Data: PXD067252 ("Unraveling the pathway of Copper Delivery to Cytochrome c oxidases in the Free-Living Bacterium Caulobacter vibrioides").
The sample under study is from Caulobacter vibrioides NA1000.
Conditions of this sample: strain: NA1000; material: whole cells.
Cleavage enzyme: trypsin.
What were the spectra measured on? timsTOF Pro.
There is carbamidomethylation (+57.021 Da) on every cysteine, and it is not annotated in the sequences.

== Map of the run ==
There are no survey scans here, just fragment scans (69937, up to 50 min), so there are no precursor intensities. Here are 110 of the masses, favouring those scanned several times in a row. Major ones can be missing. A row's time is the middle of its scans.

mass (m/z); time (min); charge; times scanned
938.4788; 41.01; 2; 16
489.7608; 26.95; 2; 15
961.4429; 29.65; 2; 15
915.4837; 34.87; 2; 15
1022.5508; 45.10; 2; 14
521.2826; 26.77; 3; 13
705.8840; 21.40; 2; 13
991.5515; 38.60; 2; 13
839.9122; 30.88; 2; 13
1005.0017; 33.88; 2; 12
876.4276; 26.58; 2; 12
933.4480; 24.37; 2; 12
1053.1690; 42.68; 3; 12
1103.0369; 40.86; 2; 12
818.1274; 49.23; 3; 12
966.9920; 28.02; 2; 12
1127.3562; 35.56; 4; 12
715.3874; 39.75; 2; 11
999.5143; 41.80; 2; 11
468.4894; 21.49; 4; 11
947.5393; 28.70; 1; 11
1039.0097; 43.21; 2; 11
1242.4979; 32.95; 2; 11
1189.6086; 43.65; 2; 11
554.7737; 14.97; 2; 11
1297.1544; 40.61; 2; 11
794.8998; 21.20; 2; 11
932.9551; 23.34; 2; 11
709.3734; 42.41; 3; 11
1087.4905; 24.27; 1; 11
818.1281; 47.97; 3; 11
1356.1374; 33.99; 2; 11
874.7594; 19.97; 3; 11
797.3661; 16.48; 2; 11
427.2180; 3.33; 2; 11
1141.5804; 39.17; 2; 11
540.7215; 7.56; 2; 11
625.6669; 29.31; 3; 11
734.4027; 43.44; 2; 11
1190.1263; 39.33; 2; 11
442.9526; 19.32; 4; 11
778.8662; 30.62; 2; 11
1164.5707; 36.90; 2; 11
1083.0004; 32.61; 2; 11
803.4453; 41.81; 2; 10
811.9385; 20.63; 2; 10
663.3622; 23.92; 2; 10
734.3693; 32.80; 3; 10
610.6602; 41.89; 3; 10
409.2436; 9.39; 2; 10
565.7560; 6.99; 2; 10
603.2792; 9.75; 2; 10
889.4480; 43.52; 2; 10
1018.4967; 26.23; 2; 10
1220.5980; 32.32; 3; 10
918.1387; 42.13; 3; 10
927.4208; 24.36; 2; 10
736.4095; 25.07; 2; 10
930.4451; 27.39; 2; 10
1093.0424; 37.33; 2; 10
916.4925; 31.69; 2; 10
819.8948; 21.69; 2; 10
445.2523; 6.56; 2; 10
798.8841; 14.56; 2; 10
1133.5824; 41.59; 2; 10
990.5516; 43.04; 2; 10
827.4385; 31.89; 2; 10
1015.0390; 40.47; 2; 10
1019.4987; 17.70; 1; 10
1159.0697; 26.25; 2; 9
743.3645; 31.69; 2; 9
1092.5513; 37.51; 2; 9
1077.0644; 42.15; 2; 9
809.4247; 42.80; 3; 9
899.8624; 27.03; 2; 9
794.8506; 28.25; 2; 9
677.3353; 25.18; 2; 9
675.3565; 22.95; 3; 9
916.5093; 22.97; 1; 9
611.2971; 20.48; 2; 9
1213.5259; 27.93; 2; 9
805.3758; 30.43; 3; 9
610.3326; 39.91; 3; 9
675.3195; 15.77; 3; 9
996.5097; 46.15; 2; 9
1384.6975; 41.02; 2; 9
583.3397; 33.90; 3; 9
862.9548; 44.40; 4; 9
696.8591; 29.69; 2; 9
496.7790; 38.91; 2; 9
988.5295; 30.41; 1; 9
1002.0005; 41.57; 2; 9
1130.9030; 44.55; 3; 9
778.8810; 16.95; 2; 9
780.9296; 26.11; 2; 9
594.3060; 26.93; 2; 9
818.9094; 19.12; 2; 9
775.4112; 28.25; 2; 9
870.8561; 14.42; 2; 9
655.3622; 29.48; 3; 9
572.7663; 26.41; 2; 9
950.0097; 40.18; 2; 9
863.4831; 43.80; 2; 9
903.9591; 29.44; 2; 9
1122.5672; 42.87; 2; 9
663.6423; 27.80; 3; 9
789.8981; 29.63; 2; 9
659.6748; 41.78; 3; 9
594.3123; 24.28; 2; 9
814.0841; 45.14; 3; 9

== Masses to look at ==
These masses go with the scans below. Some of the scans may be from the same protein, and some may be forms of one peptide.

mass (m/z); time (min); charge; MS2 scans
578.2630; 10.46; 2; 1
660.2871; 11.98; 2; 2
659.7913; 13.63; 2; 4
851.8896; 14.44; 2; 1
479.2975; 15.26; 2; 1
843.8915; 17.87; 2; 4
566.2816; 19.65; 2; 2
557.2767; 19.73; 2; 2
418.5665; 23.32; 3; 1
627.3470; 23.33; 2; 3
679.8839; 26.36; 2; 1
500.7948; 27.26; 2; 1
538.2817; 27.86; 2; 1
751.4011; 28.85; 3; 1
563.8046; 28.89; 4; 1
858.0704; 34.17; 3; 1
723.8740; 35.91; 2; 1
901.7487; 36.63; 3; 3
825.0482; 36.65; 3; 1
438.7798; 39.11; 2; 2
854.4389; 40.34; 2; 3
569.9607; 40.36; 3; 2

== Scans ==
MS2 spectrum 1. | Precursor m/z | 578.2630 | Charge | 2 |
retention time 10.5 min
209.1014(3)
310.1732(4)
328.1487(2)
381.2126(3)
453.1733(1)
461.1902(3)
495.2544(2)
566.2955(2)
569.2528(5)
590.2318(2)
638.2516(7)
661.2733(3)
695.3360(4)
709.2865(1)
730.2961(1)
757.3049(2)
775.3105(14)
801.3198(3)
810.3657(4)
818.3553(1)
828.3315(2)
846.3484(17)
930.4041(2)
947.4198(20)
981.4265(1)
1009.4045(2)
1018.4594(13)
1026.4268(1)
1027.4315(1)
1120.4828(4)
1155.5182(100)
Interpretation: HAHDEANAYK (99%)
From: Small ribosomal subunit protein uS17 (rpsQ, B8H4E3)
Peak assignments:
1155.5182: prec
947.4198: y8
846.3484: b8
775.3105: b7
1018.4594: y9
569.2528: prec-18^2+
810.3657: y7
695.3360: y6
310.1732: y2
661.2733: b6
461.1902: b4
209.1014: b2
381.2126: y3
328.1487: b3-18
828.3315: b8-18
566.2955: y5
1009.4045: b9
590.2318: b5
495.2544: y4
757.3049: b7-18
930.4041: y8-17
818.3553: a8
453.1733: AHDE internal

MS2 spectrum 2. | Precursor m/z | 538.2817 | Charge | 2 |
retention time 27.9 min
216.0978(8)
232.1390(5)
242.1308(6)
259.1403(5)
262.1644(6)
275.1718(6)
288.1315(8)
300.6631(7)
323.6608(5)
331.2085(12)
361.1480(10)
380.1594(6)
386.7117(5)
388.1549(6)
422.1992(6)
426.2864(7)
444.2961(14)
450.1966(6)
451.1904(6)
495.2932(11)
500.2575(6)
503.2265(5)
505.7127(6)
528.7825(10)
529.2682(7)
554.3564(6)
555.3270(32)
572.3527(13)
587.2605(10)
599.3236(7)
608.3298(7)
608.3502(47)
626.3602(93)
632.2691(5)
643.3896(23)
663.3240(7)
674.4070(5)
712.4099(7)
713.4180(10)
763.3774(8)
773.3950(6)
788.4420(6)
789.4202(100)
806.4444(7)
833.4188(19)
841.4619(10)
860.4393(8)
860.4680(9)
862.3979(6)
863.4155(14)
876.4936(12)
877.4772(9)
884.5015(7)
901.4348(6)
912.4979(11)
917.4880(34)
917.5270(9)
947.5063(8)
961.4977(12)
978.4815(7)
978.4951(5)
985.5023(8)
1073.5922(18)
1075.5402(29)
Interpretation: none found

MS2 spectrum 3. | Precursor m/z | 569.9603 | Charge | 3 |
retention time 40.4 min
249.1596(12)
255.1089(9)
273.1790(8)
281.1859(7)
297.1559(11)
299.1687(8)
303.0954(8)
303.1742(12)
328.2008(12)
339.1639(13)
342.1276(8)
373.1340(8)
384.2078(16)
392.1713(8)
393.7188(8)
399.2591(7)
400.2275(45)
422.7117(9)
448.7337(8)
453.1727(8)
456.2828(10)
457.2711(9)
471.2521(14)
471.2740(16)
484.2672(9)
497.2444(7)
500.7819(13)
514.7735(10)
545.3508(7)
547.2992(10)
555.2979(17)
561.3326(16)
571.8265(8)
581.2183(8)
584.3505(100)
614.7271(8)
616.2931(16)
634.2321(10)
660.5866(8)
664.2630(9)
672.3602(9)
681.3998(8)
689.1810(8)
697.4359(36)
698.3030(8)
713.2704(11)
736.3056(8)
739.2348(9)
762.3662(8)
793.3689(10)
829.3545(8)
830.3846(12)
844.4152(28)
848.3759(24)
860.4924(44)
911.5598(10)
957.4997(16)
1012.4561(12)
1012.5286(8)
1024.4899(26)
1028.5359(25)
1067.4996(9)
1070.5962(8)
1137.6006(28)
Interpretation: YQADGELAYILAPQR (99%)
From: Large ribosomal subunit protein uL2 (rplB, B8H4D7)
Peak assignments:
584.3505: y5
400.2275: y3
860.4924: y7
697.4359: y6
848.3759: b8
471.2740: y4
303.1742: y2
297.1559: APQ internal
664.2630: b6
373.1340: ADGE internal

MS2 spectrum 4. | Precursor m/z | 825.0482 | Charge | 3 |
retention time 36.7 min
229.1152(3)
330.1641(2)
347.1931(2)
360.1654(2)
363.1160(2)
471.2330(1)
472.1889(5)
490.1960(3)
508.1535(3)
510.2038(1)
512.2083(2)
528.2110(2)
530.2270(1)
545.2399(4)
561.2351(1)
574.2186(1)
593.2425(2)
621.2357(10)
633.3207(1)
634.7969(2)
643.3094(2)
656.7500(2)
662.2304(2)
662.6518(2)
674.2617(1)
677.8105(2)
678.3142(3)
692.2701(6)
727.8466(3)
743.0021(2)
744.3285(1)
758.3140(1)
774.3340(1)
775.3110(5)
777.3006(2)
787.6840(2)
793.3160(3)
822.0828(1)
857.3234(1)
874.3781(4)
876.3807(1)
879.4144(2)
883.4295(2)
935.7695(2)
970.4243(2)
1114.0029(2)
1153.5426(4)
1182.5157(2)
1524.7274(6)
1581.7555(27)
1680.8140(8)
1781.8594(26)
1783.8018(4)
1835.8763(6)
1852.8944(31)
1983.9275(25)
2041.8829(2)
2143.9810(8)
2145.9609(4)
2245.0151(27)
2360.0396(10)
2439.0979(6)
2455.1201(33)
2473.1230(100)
Interpretation: LDTCMATVGAVSNPDHMNQNLGK (99%)
From: Large ribosomal subunit protein uL2 (rplB, B8H4D7)
Peak assignments:
2473.1230: prec
1852.8944: y18
1581.7555: y15
2245.0151: y21
1781.8594: y17
1983.9275: y19
2360.0396: y22
621.2357: b5
2143.9810: y20
1680.8140: y16
1524.7274: y14
1835.8763: y18-17
692.2701: b6
472.1889: b4-18
775.3110: b7-18
874.3781: b8-18
1153.5426: y10
678.3142: y12^2+ iso1
508.1535: DTCM internal
793.3160: b7
490.1960: b4
229.1152: b2
593.2425: a5
330.1641: b3
677.8105: y12^2+
363.1160: CMA internal
1114.0029: y21-18^2+
674.2617: b6-18
471.2330: y8^2+

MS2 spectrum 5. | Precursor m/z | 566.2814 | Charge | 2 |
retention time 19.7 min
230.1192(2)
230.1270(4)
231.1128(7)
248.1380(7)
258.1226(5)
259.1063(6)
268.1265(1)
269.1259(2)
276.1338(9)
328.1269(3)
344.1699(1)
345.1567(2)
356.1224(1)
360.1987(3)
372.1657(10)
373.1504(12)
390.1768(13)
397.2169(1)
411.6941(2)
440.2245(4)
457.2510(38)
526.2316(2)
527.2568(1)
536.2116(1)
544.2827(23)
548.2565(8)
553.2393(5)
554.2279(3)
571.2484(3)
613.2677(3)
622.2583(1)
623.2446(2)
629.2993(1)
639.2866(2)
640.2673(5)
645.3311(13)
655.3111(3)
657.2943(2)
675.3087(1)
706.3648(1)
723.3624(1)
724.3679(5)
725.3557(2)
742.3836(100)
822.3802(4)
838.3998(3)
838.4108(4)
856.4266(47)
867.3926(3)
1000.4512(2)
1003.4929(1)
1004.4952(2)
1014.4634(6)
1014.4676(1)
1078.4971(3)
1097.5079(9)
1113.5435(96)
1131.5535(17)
Interpretation: QFNPTSPGQR (99%)
From: Large ribosomal subunit protein uL2 (rplB, B8H4D7)
Peak assignments:
742.3836: y7
856.4266: y8
457.2510: y4
544.2827: y5
1131.5535: prec
390.1768: b3
645.3311: y6
373.1504: b3-17
372.1657: b3-18
276.1338: b2
248.1380: a2
259.1063: b2-17
258.1226: b2-18
724.3679: y7-18
838.4108: y8-18
440.2245: y4-17
571.2484: b5-17
360.1987: y3
657.2943: b6-18
725.3557: y7-17
1004.4952: y9 iso1
1003.4929: y9
527.2568: y5-17
675.3087: b6

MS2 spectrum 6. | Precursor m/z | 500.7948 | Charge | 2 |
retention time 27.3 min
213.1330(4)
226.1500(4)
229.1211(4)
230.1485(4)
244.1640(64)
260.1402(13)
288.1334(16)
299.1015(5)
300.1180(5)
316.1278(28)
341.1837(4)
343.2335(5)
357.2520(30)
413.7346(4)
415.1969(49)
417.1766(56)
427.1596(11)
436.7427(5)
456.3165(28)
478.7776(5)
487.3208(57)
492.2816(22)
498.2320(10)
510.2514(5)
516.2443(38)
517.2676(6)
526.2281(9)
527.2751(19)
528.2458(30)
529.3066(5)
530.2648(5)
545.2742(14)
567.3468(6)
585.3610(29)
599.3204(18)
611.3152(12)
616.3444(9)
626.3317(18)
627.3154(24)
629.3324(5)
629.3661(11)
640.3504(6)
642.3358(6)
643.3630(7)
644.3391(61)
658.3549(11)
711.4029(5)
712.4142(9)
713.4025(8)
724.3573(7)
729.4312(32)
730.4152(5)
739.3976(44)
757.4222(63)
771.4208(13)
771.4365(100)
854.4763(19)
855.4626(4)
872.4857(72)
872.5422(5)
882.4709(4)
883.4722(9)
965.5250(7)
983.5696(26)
Interpretation: KTWEVLPK (99%)
From: Small ribosomal subunit protein uS17 (rpsQ, B8H4E3)
Peak assignments:
771.4365: y6
872.4857: y7
244.1640: y2
757.4222: b6
644.3391: b5
417.1766: TWE internal
415.1969: WEV internal
516.2443: TWEV internal
729.4312: a6
528.2458: b4-17
357.2520: y3
585.3610: y5
316.1278: WE internal
456.3165: y4
627.3154: b5-17
492.2816: prec-17^2+
854.4763: b7
626.3317: b5-18
288.1334: TW internal
545.2742: b4
260.1402: TW-28 internal
616.3444: a5
567.3468: y5-18
436.7427: y7^2+
230.1485: b2
855.4626: y7-17

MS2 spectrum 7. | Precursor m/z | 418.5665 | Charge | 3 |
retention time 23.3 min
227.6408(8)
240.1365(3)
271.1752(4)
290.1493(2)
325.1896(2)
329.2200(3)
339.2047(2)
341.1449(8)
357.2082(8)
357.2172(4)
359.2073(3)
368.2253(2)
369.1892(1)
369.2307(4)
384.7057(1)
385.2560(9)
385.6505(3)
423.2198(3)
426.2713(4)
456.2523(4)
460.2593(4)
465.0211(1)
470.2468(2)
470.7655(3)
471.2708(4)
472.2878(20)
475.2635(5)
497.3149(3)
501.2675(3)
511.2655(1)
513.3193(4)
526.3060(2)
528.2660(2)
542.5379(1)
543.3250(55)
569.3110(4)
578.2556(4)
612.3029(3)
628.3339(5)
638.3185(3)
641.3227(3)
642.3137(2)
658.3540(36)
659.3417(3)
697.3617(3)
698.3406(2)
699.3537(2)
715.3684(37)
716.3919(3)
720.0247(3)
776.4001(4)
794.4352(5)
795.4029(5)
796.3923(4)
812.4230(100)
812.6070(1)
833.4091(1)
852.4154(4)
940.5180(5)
Interpretation: VDVKPGN[+0.9840]ASPLR (99%)
From: Large ribosomal subunit protein uL2 (rplB, B8H4D7)
Peak assignments:
812.4230: y8
543.3250: y5
715.3684: y7
658.3540: y6
472.2878: y4
385.2560: y3
341.1449: PGN[+0.9840]A internal
227.6408: y4-18^2+
795.4029: y8-17
940.5180: y9
852.4154: b9-17
271.1752: y2-17
470.7655: y9^2+
641.3227: y6-17
697.3617: y7-18
526.3060: y5-17
698.3406: y7-17
368.2253: y3-17

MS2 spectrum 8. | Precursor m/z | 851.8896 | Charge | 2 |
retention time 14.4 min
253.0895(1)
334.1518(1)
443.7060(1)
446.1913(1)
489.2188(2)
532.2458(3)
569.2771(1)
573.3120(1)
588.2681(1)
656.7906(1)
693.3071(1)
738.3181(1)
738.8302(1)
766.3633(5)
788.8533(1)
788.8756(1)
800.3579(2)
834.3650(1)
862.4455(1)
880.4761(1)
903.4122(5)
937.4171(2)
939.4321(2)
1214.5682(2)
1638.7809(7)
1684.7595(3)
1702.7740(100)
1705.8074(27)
Interpretation: GVAM[+15.9949]NPVDHPHGGGEGR (90%)
From: Large ribosomal subunit protein uL2 (rplB, B8H4D7)
Peak assignments:
1702.7740: prec
766.3633: y8
903.4122: y9
532.2458: y6
800.3579: b8
937.4171: b9
1214.5682: y12
489.2188: b5
443.7060: y9-17^2+
738.3181: y14^2+

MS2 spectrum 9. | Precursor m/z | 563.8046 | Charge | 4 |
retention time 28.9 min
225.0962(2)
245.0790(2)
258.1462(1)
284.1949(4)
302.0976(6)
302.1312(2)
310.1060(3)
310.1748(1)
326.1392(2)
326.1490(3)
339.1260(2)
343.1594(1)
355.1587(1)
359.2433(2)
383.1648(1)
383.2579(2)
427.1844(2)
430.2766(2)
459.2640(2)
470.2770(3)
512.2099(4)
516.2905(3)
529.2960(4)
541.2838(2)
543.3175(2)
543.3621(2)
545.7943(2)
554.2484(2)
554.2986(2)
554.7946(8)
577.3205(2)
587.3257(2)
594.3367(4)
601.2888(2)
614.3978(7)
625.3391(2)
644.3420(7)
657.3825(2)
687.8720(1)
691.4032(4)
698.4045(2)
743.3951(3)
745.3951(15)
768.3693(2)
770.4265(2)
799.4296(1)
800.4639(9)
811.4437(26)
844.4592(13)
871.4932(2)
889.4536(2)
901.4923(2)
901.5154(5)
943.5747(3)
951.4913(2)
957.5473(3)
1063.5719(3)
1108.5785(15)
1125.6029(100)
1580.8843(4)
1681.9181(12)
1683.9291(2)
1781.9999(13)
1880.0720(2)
Interpretation: AGDEVVTAEKVDVKPGNASPLR (90%)
From: Large ribosomal subunit protein uL2 (rplB, B8H4D7)
Peak assignments:
811.4437: y8
1681.9181: y16
594.3367: y17^3+
1580.8843: y15
470.2770: y9^2+
577.3205: y11^2+
1880.0720: y18
541.2838: b11-18^2+
543.3175: y5
Probable co-eluting peptide: VAIVTGAGGGLGR, 2+, precursor 564.33. Ions: b3 284.1949, y6 516.2905, y7 587.3257, y9 745.3951, y11 957.5473

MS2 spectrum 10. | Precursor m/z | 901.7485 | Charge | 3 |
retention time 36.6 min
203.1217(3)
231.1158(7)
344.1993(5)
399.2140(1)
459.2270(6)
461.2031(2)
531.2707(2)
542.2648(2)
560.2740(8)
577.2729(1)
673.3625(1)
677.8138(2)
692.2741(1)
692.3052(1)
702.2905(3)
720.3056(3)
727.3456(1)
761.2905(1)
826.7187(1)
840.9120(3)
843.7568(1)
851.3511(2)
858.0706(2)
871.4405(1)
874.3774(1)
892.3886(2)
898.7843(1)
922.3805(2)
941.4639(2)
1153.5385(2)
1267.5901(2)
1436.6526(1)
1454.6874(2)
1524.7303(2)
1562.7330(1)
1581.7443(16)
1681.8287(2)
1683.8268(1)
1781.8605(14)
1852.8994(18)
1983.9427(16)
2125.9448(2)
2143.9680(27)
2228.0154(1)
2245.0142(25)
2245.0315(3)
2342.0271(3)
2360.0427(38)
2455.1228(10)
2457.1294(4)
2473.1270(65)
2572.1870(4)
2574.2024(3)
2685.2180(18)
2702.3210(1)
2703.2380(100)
Against scan 4, the neutral mass is about 230.10 Da heavier. The peaks in common include that scan's y14, y15, y17, y18, y19, y20, y21 and y22. Shifted by that mass: that scan's b2 to 459.2270 (b4 here), b3 to 560.2740 (b5 here), b4 to 720.3056 (b6 here), b5 to 851.3511 (b7 here), b6 to 922.3805 (b8 here).
Interpretation: MVLDTCMATVGAVSNPDHMNQNLGK (99%)
From: Large ribosomal subunit protein uL2 (rplB, B8H4D7)
Peak assignments:
2703.2380: prec
2473.1270: y23
2360.0427: y22
2143.9680: y20
2245.0142: y21
1852.8994: y18
1983.9427: y19
1581.7443: y15
1781.8605: y17
2455.1228: y23-18
560.2740: b5
231.1158: b2
459.2270: b4
344.1993: b3
2572.1870: y24
720.3056: b6
702.2905: b6-18
2342.0271: y22-18
840.9120: y16^2+
203.1217: a2
858.0706: y24^3+
1524.7303: y14
542.2648: b5-18
677.8138: y12^2+
922.3805: b8
1153.5385: y10
941.4639: y8
1267.5901: y11
851.3511: b7
2125.9448: y20-18
577.2729: y10^2+
673.3625: y6
1436.6526: b14
727.3456: y13^2+

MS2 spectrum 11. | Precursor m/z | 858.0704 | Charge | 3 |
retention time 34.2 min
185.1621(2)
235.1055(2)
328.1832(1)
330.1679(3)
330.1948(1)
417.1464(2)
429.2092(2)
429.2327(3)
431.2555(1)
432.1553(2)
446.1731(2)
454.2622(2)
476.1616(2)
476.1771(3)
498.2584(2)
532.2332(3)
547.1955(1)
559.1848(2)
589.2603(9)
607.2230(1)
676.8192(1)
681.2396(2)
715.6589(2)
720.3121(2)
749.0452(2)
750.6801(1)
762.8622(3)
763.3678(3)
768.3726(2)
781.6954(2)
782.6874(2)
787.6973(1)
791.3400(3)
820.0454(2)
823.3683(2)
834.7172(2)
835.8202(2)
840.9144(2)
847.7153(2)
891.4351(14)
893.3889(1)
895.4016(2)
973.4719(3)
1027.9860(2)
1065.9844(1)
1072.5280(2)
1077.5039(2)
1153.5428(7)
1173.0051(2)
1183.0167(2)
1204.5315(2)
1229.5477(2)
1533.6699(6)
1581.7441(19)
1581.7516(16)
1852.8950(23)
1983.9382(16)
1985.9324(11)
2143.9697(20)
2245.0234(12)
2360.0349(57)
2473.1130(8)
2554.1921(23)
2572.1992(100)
Against scan 4, the neutral mass is about 99.07 Da heavier. Shared peaks include scan 4's y10, y15, y18, y19, y20, y21 and y22. Shifted by that mass: that scan's b2 to 328.1832 (b3 here), b3 to 429.2327 (b4 here), b4 to 589.2603 (b5 here), b5 to 720.3121 (b6 here), b6 to 791.3400 (b7 here).
Interpretation: VLDTCMATVGAVSNPDHMNQNLGK (99%)
From: Large ribosomal subunit protein uL2 (rplB, B8H4D7)
Peak assignments:
2572.1992: prec
2360.0349: y22
1852.8950: y18
2143.9697: y20
1581.7441: y15
1983.9382: y19
891.4351: y17^2+
2245.0234: y21
589.2603: b5
2473.1130: y23
1153.5428: y10
791.3400: b7
763.3678: y14^2+ iso1
429.2327: b4
330.1679: LDT internal
762.8622: y14^2+
1204.5315: b23-18^2+
720.3121: b6
185.1621: a2
840.9144: y16^2+
328.1832: b3
431.2555: y4

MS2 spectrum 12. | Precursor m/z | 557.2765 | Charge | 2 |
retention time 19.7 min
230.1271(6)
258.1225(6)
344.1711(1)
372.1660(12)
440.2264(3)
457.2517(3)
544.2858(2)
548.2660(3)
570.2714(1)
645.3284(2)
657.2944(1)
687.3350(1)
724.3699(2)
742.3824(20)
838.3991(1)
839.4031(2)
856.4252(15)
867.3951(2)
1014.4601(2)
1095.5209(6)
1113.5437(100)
Interpretation: no reliable match

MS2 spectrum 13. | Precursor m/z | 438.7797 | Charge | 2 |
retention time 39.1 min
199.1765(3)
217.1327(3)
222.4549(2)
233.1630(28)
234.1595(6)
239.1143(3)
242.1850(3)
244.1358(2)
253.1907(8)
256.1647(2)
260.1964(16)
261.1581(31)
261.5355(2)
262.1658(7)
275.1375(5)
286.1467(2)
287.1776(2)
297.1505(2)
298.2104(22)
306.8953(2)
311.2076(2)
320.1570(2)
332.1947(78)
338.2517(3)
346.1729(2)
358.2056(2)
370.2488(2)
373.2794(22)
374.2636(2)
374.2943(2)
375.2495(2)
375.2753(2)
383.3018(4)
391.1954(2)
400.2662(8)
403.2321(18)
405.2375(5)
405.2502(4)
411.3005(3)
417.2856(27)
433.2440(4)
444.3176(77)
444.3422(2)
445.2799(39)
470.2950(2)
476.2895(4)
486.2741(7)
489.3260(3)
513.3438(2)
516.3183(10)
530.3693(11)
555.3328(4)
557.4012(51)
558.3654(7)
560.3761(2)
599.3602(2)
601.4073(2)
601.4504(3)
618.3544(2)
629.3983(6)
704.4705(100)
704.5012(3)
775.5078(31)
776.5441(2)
Interpretation: TAFIALIK (99%)
From: Large ribosomal subunit protein uL2 (rplB, B8H4D7)
Peak assignments:
704.4705: y6
332.1947: AFI internal
444.3176: y4
557.4012: y5
445.2799: FIAL internal
261.1581: FI internal
775.5078: y7
233.1630: FI-28 internal
373.2794: y3
298.2104: IAL internal
403.2321: AFIA internal
260.1964: y2
486.2741: b5-18
405.2502: a4
433.2440: b4
242.1850: y2-18
599.3602: b6-18
320.1570: b3

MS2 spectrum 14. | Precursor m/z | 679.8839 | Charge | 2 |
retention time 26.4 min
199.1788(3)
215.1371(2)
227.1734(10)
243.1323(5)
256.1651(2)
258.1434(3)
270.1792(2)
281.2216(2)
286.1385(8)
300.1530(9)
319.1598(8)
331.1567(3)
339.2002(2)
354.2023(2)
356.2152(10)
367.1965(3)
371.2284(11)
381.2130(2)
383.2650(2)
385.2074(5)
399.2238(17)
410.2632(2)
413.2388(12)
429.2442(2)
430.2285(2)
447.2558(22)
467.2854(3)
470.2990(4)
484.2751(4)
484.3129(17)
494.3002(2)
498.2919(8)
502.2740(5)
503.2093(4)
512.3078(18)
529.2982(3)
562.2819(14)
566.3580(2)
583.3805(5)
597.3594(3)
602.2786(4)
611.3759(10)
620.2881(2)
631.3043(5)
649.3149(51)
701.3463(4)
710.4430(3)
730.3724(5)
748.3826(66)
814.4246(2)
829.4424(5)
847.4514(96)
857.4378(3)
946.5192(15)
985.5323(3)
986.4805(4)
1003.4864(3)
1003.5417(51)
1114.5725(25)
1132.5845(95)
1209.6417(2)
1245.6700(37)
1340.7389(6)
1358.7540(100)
Interpretation: ILEGVVVSDKGDK (99%)
From: Small ribosomal subunit protein uS17 (rpsQ, B8H4E3)
Peak assignments:
1358.7540: prec
847.4514: y8
1132.5845: y11
748.3826: y7
1003.5417: y10
649.3149: y6
1245.6700: y12
1114.5725: y11-18
447.2558: y4
512.3078: b5
484.3129: a5
399.2238: LEGV internal
946.5192: y9
562.2819: y5
413.2388: b4
356.2152: b3
227.1734: b2
611.3759: b6
300.1530: LEG internal
319.1598: y3
286.1385: EGV internal
243.1323: LE internal
385.2074: EGVV internal
730.3724: y7-18
829.4424: y8-18
502.2740: y10^2+
583.3805: a6
631.3043: y6-18
199.1788: a2
710.4430: b7
985.5323: y10-18
256.1651: GVV internal
429.2442: y4-18
430.2285: y4-17
494.3002: b5-18
215.1371: LE-28 internal

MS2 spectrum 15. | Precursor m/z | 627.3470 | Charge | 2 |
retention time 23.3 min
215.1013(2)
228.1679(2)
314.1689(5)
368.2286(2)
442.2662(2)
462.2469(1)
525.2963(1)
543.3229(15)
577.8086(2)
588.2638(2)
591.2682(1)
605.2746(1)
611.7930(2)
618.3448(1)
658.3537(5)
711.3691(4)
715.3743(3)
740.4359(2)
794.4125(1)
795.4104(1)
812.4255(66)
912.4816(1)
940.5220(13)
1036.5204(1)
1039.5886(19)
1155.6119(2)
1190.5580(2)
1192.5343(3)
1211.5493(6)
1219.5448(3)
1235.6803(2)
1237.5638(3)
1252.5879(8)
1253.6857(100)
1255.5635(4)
The same neutral mass as scan 7, at another charge and at about the same time. Shared peaks include scan 7's y5, y6, y7, y8 and y9.
Interpretation: VDVKPGN[+0.9840]ASPLR (99%)
From: Large ribosomal subunit protein uL2 (rplB, B8H4D7)
Peak assignments:
1253.6857: prec
812.4255: y8
1039.5886: y10
543.3229: y5
940.5220: y9
658.3537: y6
314.1689: b3
711.3691: b7
715.3743: y7
442.2662: b4
577.8086: y11^2+
215.1013: b2
368.2286: y3-17
795.4104: y8-17
618.3448: prec-18^2+
794.4125: y8-18
462.2469: y9-17^2+

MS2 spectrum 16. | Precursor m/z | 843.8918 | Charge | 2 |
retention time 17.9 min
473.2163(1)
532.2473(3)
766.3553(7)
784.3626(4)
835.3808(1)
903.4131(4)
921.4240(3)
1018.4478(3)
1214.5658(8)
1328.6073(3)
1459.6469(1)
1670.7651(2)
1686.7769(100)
Relative to scan 8, this peptide measures about 16.00 Da lighter. Recurring here: scan 8's y6, y8, y9 and y12. Moved by the same mass: scan 8's b5 to 473.2163, b8 to 784.3626, b9 to 921.4240.
Interpretation: GVAMNPVDHPHGGGEGR (90%)
From: Large ribosomal subunit protein uL2 (rplB, B8H4D7)
Peak assignments:
1686.7769: prec
1214.5658: y12
766.3553: y8
903.4131: y9
784.3626: b8
1328.6073: y13
921.4240: b9
1018.4478: y10
532.2473: y6
473.2163: b5
1459.6469: y14
835.3808: prec-17^2+

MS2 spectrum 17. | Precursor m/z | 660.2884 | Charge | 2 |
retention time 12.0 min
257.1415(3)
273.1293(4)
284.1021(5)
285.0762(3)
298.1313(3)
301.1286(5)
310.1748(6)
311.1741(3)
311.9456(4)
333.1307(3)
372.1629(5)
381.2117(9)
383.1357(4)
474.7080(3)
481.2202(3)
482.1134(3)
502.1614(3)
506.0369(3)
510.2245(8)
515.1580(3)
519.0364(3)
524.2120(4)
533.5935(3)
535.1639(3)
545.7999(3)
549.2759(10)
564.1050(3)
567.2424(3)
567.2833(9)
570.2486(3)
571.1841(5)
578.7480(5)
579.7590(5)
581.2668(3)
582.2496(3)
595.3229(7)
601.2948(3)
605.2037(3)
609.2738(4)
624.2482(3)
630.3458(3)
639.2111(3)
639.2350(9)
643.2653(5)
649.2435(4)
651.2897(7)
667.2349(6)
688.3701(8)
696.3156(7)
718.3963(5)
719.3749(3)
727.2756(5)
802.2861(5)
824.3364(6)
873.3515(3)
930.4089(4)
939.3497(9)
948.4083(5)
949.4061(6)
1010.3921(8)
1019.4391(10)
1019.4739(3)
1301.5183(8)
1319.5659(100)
Relative to scan 1, the neutral mass is about 164.05 Da heavier. Shared peaks include scan 1's y2 and y3. Shifted by that mass: that scan's b7 to 939.3497 (b8 here), b8 to 1010.3921 (b9 here).
Interpretation: YHAHDEAN[+0.9840]AYK (99%)
From: Small ribosomal subunit protein uS17 (rpsQ, B8H4E3)
Peak assignments:
1319.5659: prec
1019.4391: y9
939.3497: b8
381.2117: y3
567.2833: y5
1010.3921: b9
510.2245: y9^2+
696.3156: y6
651.2897: prec-18^2+
824.3364: b7
949.4061: y8 iso1
310.1748: y2
301.1286: b2
948.4083: y8
372.1629: b3
578.7480: y10^2+
930.4089: y8-18
273.1293: a2
474.7080: y8^2+
570.2486: y10-17^2+
624.2482: b5

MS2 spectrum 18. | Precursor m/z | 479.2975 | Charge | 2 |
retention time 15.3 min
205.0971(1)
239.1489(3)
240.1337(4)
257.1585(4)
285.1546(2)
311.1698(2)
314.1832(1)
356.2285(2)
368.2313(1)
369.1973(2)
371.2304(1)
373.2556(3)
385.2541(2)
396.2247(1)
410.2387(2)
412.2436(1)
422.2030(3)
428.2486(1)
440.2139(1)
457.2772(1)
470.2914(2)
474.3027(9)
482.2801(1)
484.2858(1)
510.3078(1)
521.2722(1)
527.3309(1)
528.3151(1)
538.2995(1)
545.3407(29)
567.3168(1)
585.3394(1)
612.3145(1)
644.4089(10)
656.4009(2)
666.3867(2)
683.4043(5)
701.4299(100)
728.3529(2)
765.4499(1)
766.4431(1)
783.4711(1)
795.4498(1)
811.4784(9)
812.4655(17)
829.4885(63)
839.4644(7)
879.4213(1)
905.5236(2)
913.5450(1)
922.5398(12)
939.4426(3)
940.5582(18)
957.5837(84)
Interpretation: KQGVATVVR (99%)
From: Large ribosomal subunit protein uL2 (rplB, B8H4D7)
Peak assignments:
701.4299: y7
957.5837: prec
829.4885: y8
545.3407: y5
812.4655: y8-17
644.4089: y6
811.4784: y8-18
474.3027: y4
240.1337: b2-17
257.1585: b2
373.2556: y3
239.1489: b2-18
285.1546: QGV internal
356.2285: y3-17
470.2914: prec-18^2+
666.3867: b7-18
783.4711: b8
484.2858: b5
371.2304: VATV internal
766.4431: b8-17
396.2247: b4-17
527.3309: y5-18
528.3151: y5-17
457.2772: y4-17
314.1832: b3
585.3394: b6

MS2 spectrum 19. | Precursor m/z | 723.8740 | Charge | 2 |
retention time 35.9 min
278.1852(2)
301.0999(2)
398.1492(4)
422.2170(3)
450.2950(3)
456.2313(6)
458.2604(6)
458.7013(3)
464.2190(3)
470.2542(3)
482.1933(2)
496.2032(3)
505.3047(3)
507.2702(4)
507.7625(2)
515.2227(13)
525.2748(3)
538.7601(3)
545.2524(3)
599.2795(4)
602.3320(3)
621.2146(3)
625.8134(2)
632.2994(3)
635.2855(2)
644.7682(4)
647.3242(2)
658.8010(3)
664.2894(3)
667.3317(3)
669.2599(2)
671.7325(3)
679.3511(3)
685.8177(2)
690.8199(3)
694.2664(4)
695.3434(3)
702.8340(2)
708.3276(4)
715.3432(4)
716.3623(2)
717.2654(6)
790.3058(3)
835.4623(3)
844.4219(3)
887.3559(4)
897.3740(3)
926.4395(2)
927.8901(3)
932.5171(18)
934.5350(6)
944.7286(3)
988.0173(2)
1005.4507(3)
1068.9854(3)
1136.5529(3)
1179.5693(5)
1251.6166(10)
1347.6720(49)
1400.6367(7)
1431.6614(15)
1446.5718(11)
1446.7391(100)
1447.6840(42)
Interpretation: VPASCPETLAFVR (90%)
From: AraC-family transcriptional regulator (CCNA_03054, A0A0H3CC52)
Peak assignments:
1446.7391: prec
1347.6720: y12
932.5171: y8
515.2227: b5
1179.5693: y10
835.4623: y7
625.8134: y11^2+

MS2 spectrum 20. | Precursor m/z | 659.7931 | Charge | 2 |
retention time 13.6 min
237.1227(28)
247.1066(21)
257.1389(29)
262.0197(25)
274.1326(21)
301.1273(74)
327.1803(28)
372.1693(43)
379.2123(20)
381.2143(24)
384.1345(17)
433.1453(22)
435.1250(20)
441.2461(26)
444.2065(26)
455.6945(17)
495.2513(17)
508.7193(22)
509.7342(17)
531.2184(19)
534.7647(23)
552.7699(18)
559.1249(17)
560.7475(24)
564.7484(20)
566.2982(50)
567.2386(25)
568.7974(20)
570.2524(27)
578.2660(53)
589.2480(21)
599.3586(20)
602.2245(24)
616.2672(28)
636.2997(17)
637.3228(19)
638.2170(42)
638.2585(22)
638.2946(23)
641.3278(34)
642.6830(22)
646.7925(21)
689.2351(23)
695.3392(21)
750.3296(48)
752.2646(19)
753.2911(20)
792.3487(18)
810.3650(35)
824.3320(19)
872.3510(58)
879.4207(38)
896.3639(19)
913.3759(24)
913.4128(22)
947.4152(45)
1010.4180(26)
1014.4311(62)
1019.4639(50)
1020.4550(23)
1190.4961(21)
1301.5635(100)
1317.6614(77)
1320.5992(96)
Relative to scan 17, this peptide measures about 0.99 Da lighter. Shared peaks include that scan's b2, b3, b7 and y3. Moved by the same mass, divided by the ion's charge: that scan's y5 to 566.2982, y6 to 695.3392, y8 to 947.4152, y9^2+ to 509.7342, y10^2+ to 578.2660.
Interpretation: YHAHDEANAYK (99%)
From: Small ribosomal subunit protein uS17 (rpsQ, B8H4E3)
Peak assignments:
301.1273: b2
578.2660: y10^2+
566.2982: y5
947.4152: y8
372.1693: b3
810.3650: y7
381.2143: y3
695.3392: y6
753.2911: b6
824.3320: b7
792.3487: y7-18
509.7342: y9^2+
495.2513: y4

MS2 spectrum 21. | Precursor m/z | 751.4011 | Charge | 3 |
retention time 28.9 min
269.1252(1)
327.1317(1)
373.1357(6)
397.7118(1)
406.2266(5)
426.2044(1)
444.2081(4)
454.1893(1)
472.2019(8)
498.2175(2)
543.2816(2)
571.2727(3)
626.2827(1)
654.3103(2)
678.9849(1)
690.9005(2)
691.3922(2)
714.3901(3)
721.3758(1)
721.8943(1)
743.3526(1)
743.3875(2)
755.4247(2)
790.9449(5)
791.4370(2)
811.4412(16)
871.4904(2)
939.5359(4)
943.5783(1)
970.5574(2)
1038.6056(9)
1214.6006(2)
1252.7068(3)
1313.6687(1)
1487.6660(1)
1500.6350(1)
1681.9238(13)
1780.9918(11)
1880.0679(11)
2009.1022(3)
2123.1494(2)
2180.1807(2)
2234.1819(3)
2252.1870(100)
The same neutral mass as scan 9, in a different charge state and at about the same time. The peaks in common include that scan's y8, y16 and y18.
Interpretation: AGDEVVTAEKVDVKPGNASPLR (99%)
From: Large ribosomal subunit protein uL2 (rplB, B8H4D7)
Peak assignments:
2252.1870: prec
811.4412: y8
1681.9238: y16
1780.9918: y17
1880.0679: y18
1038.6056: y10
472.2019: b5
373.1357: b4
790.9449: y15^2+
406.2266: y8^2+
444.2081: a5
939.5359: y9
714.3901: y7
2009.1022: y19
571.2727: b6
1252.7068: y12
1214.6006: b12
690.9005: y13^2+
654.3103: b7-18
543.2816: a6
755.4247: y14^2+
743.3526: b8
269.1252: PGN internal
721.3758: b14^2+
454.1893: b5-18
1313.6687: b13
397.7118: y8-17^2+

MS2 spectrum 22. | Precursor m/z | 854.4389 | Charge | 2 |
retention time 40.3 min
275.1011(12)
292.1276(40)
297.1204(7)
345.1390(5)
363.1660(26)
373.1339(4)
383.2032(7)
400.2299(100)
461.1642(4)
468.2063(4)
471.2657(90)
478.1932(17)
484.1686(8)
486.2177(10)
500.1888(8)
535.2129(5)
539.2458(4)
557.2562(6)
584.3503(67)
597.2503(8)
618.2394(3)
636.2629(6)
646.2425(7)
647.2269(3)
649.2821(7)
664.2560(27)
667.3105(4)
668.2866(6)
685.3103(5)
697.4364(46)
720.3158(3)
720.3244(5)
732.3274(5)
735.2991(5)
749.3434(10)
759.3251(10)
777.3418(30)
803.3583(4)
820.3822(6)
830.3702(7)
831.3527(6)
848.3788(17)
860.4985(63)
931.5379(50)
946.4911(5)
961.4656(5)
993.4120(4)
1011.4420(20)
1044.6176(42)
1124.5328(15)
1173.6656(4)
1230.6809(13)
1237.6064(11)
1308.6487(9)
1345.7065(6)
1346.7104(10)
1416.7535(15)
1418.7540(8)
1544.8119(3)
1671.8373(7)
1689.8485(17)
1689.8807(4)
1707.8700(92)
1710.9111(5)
The same neutral mass as scan 3, in a different charge state and at about the same time. Recurring here: that scan's b6, b8, y3, y4, y5, y6 and y7.
Interpretation: YQADGELAYILAPQR (99%)
From: Large ribosomal subunit protein uL2 (rplB, B8H4D7)
Peak assignments:
400.2299: y3
1707.8700: prec
471.2657: y4
584.3503: y5
860.4985: y7
931.5379: y8
697.4364: y6
1044.6176: y9
292.1276: b2
777.3418: b7
664.2560: b6
363.1660: b3
1011.4420: b9
478.1932: b4
848.3788: b8
1416.7535: y13
1124.5328: b10
1230.6809: y11
275.1011: b2-17
1237.6064: b11
759.3251: b7-18
1346.7104: y12 iso1
749.3434: a7
1308.6487: b12
830.3702: b8-18
646.2425: b6-18
383.2032: y3-17
831.3527: b8-17
1345.7065: y12
820.3822: a8
636.2629: a6
535.2129: b5
373.1339: ADGE internal
1173.6656: y10
461.1642: b4-17
647.2269: b6-17
1544.8119: y14

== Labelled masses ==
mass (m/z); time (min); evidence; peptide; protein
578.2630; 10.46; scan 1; HAHDEANAYK; rpsQ
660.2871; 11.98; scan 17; YHAHDEAN[+0.9840]AYK; rpsQ
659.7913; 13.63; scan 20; YHAHDEANAYK; rpsQ
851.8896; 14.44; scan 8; GVAM[+15.9949]NPVDHPHGGGEGR; rplB
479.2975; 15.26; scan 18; KQGVATVVR; rplB
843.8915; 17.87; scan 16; GVAMNPVDHPHGGGEGR; rplB
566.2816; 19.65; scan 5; QFNPTSPGQR; rplB
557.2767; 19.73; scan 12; unlabelled; -
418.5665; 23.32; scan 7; VDVKPGN[+0.9840]ASPLR; rplB
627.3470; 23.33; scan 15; VDVKPGN[+0.9840]ASPLR; rplB
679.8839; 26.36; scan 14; ILEGVVVSDKGDK; rpsQ
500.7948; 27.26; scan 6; KTWEVLPK; rpsQ
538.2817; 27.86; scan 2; unlabelled; -
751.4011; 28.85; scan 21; AGDEVVTAEKVDVKPGNASPLR; rplB
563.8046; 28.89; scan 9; AGDEVVTAEKVDVKPGNASPLR; rplB
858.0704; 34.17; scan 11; VLDTCMATVGAVSNPDHMNQNLGK; rplB
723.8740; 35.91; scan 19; VPASCPETLAFVR; AraC-family transcriptional regulator (A0A0H3CC52)
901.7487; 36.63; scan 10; MVLDTCMATVGAVSNPDHMNQNLGK; rplB
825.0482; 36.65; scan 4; LDTCMATVGAVSNPDHMNQNLGK; rplB
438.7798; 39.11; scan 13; TAFIALIK; rplB
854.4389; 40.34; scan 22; YQADGELAYILAPQR; rplB
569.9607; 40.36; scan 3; YQADGELAYILAPQR; rplB

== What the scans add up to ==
- Scans 1, 6, 14, 17 and 20: 4 peptides of Small ribosomal subunit protein uS17 (rpsQ, B8H4E3). These scans cover residues 5-17, 42-52 and 69-76 of its 79 residues.
- Scans 3, 4, 5, 7, 8, 9, 10, 11, 13, 15, 16, 18, 21 and 22: 10 peptides of Large ribosomal subunit protein uL2 (rplB, B8H4D7). These scans cover residues 5-14, 71-79, 87-109, 112-133, 183-207 and 222-238 of its 279 residues.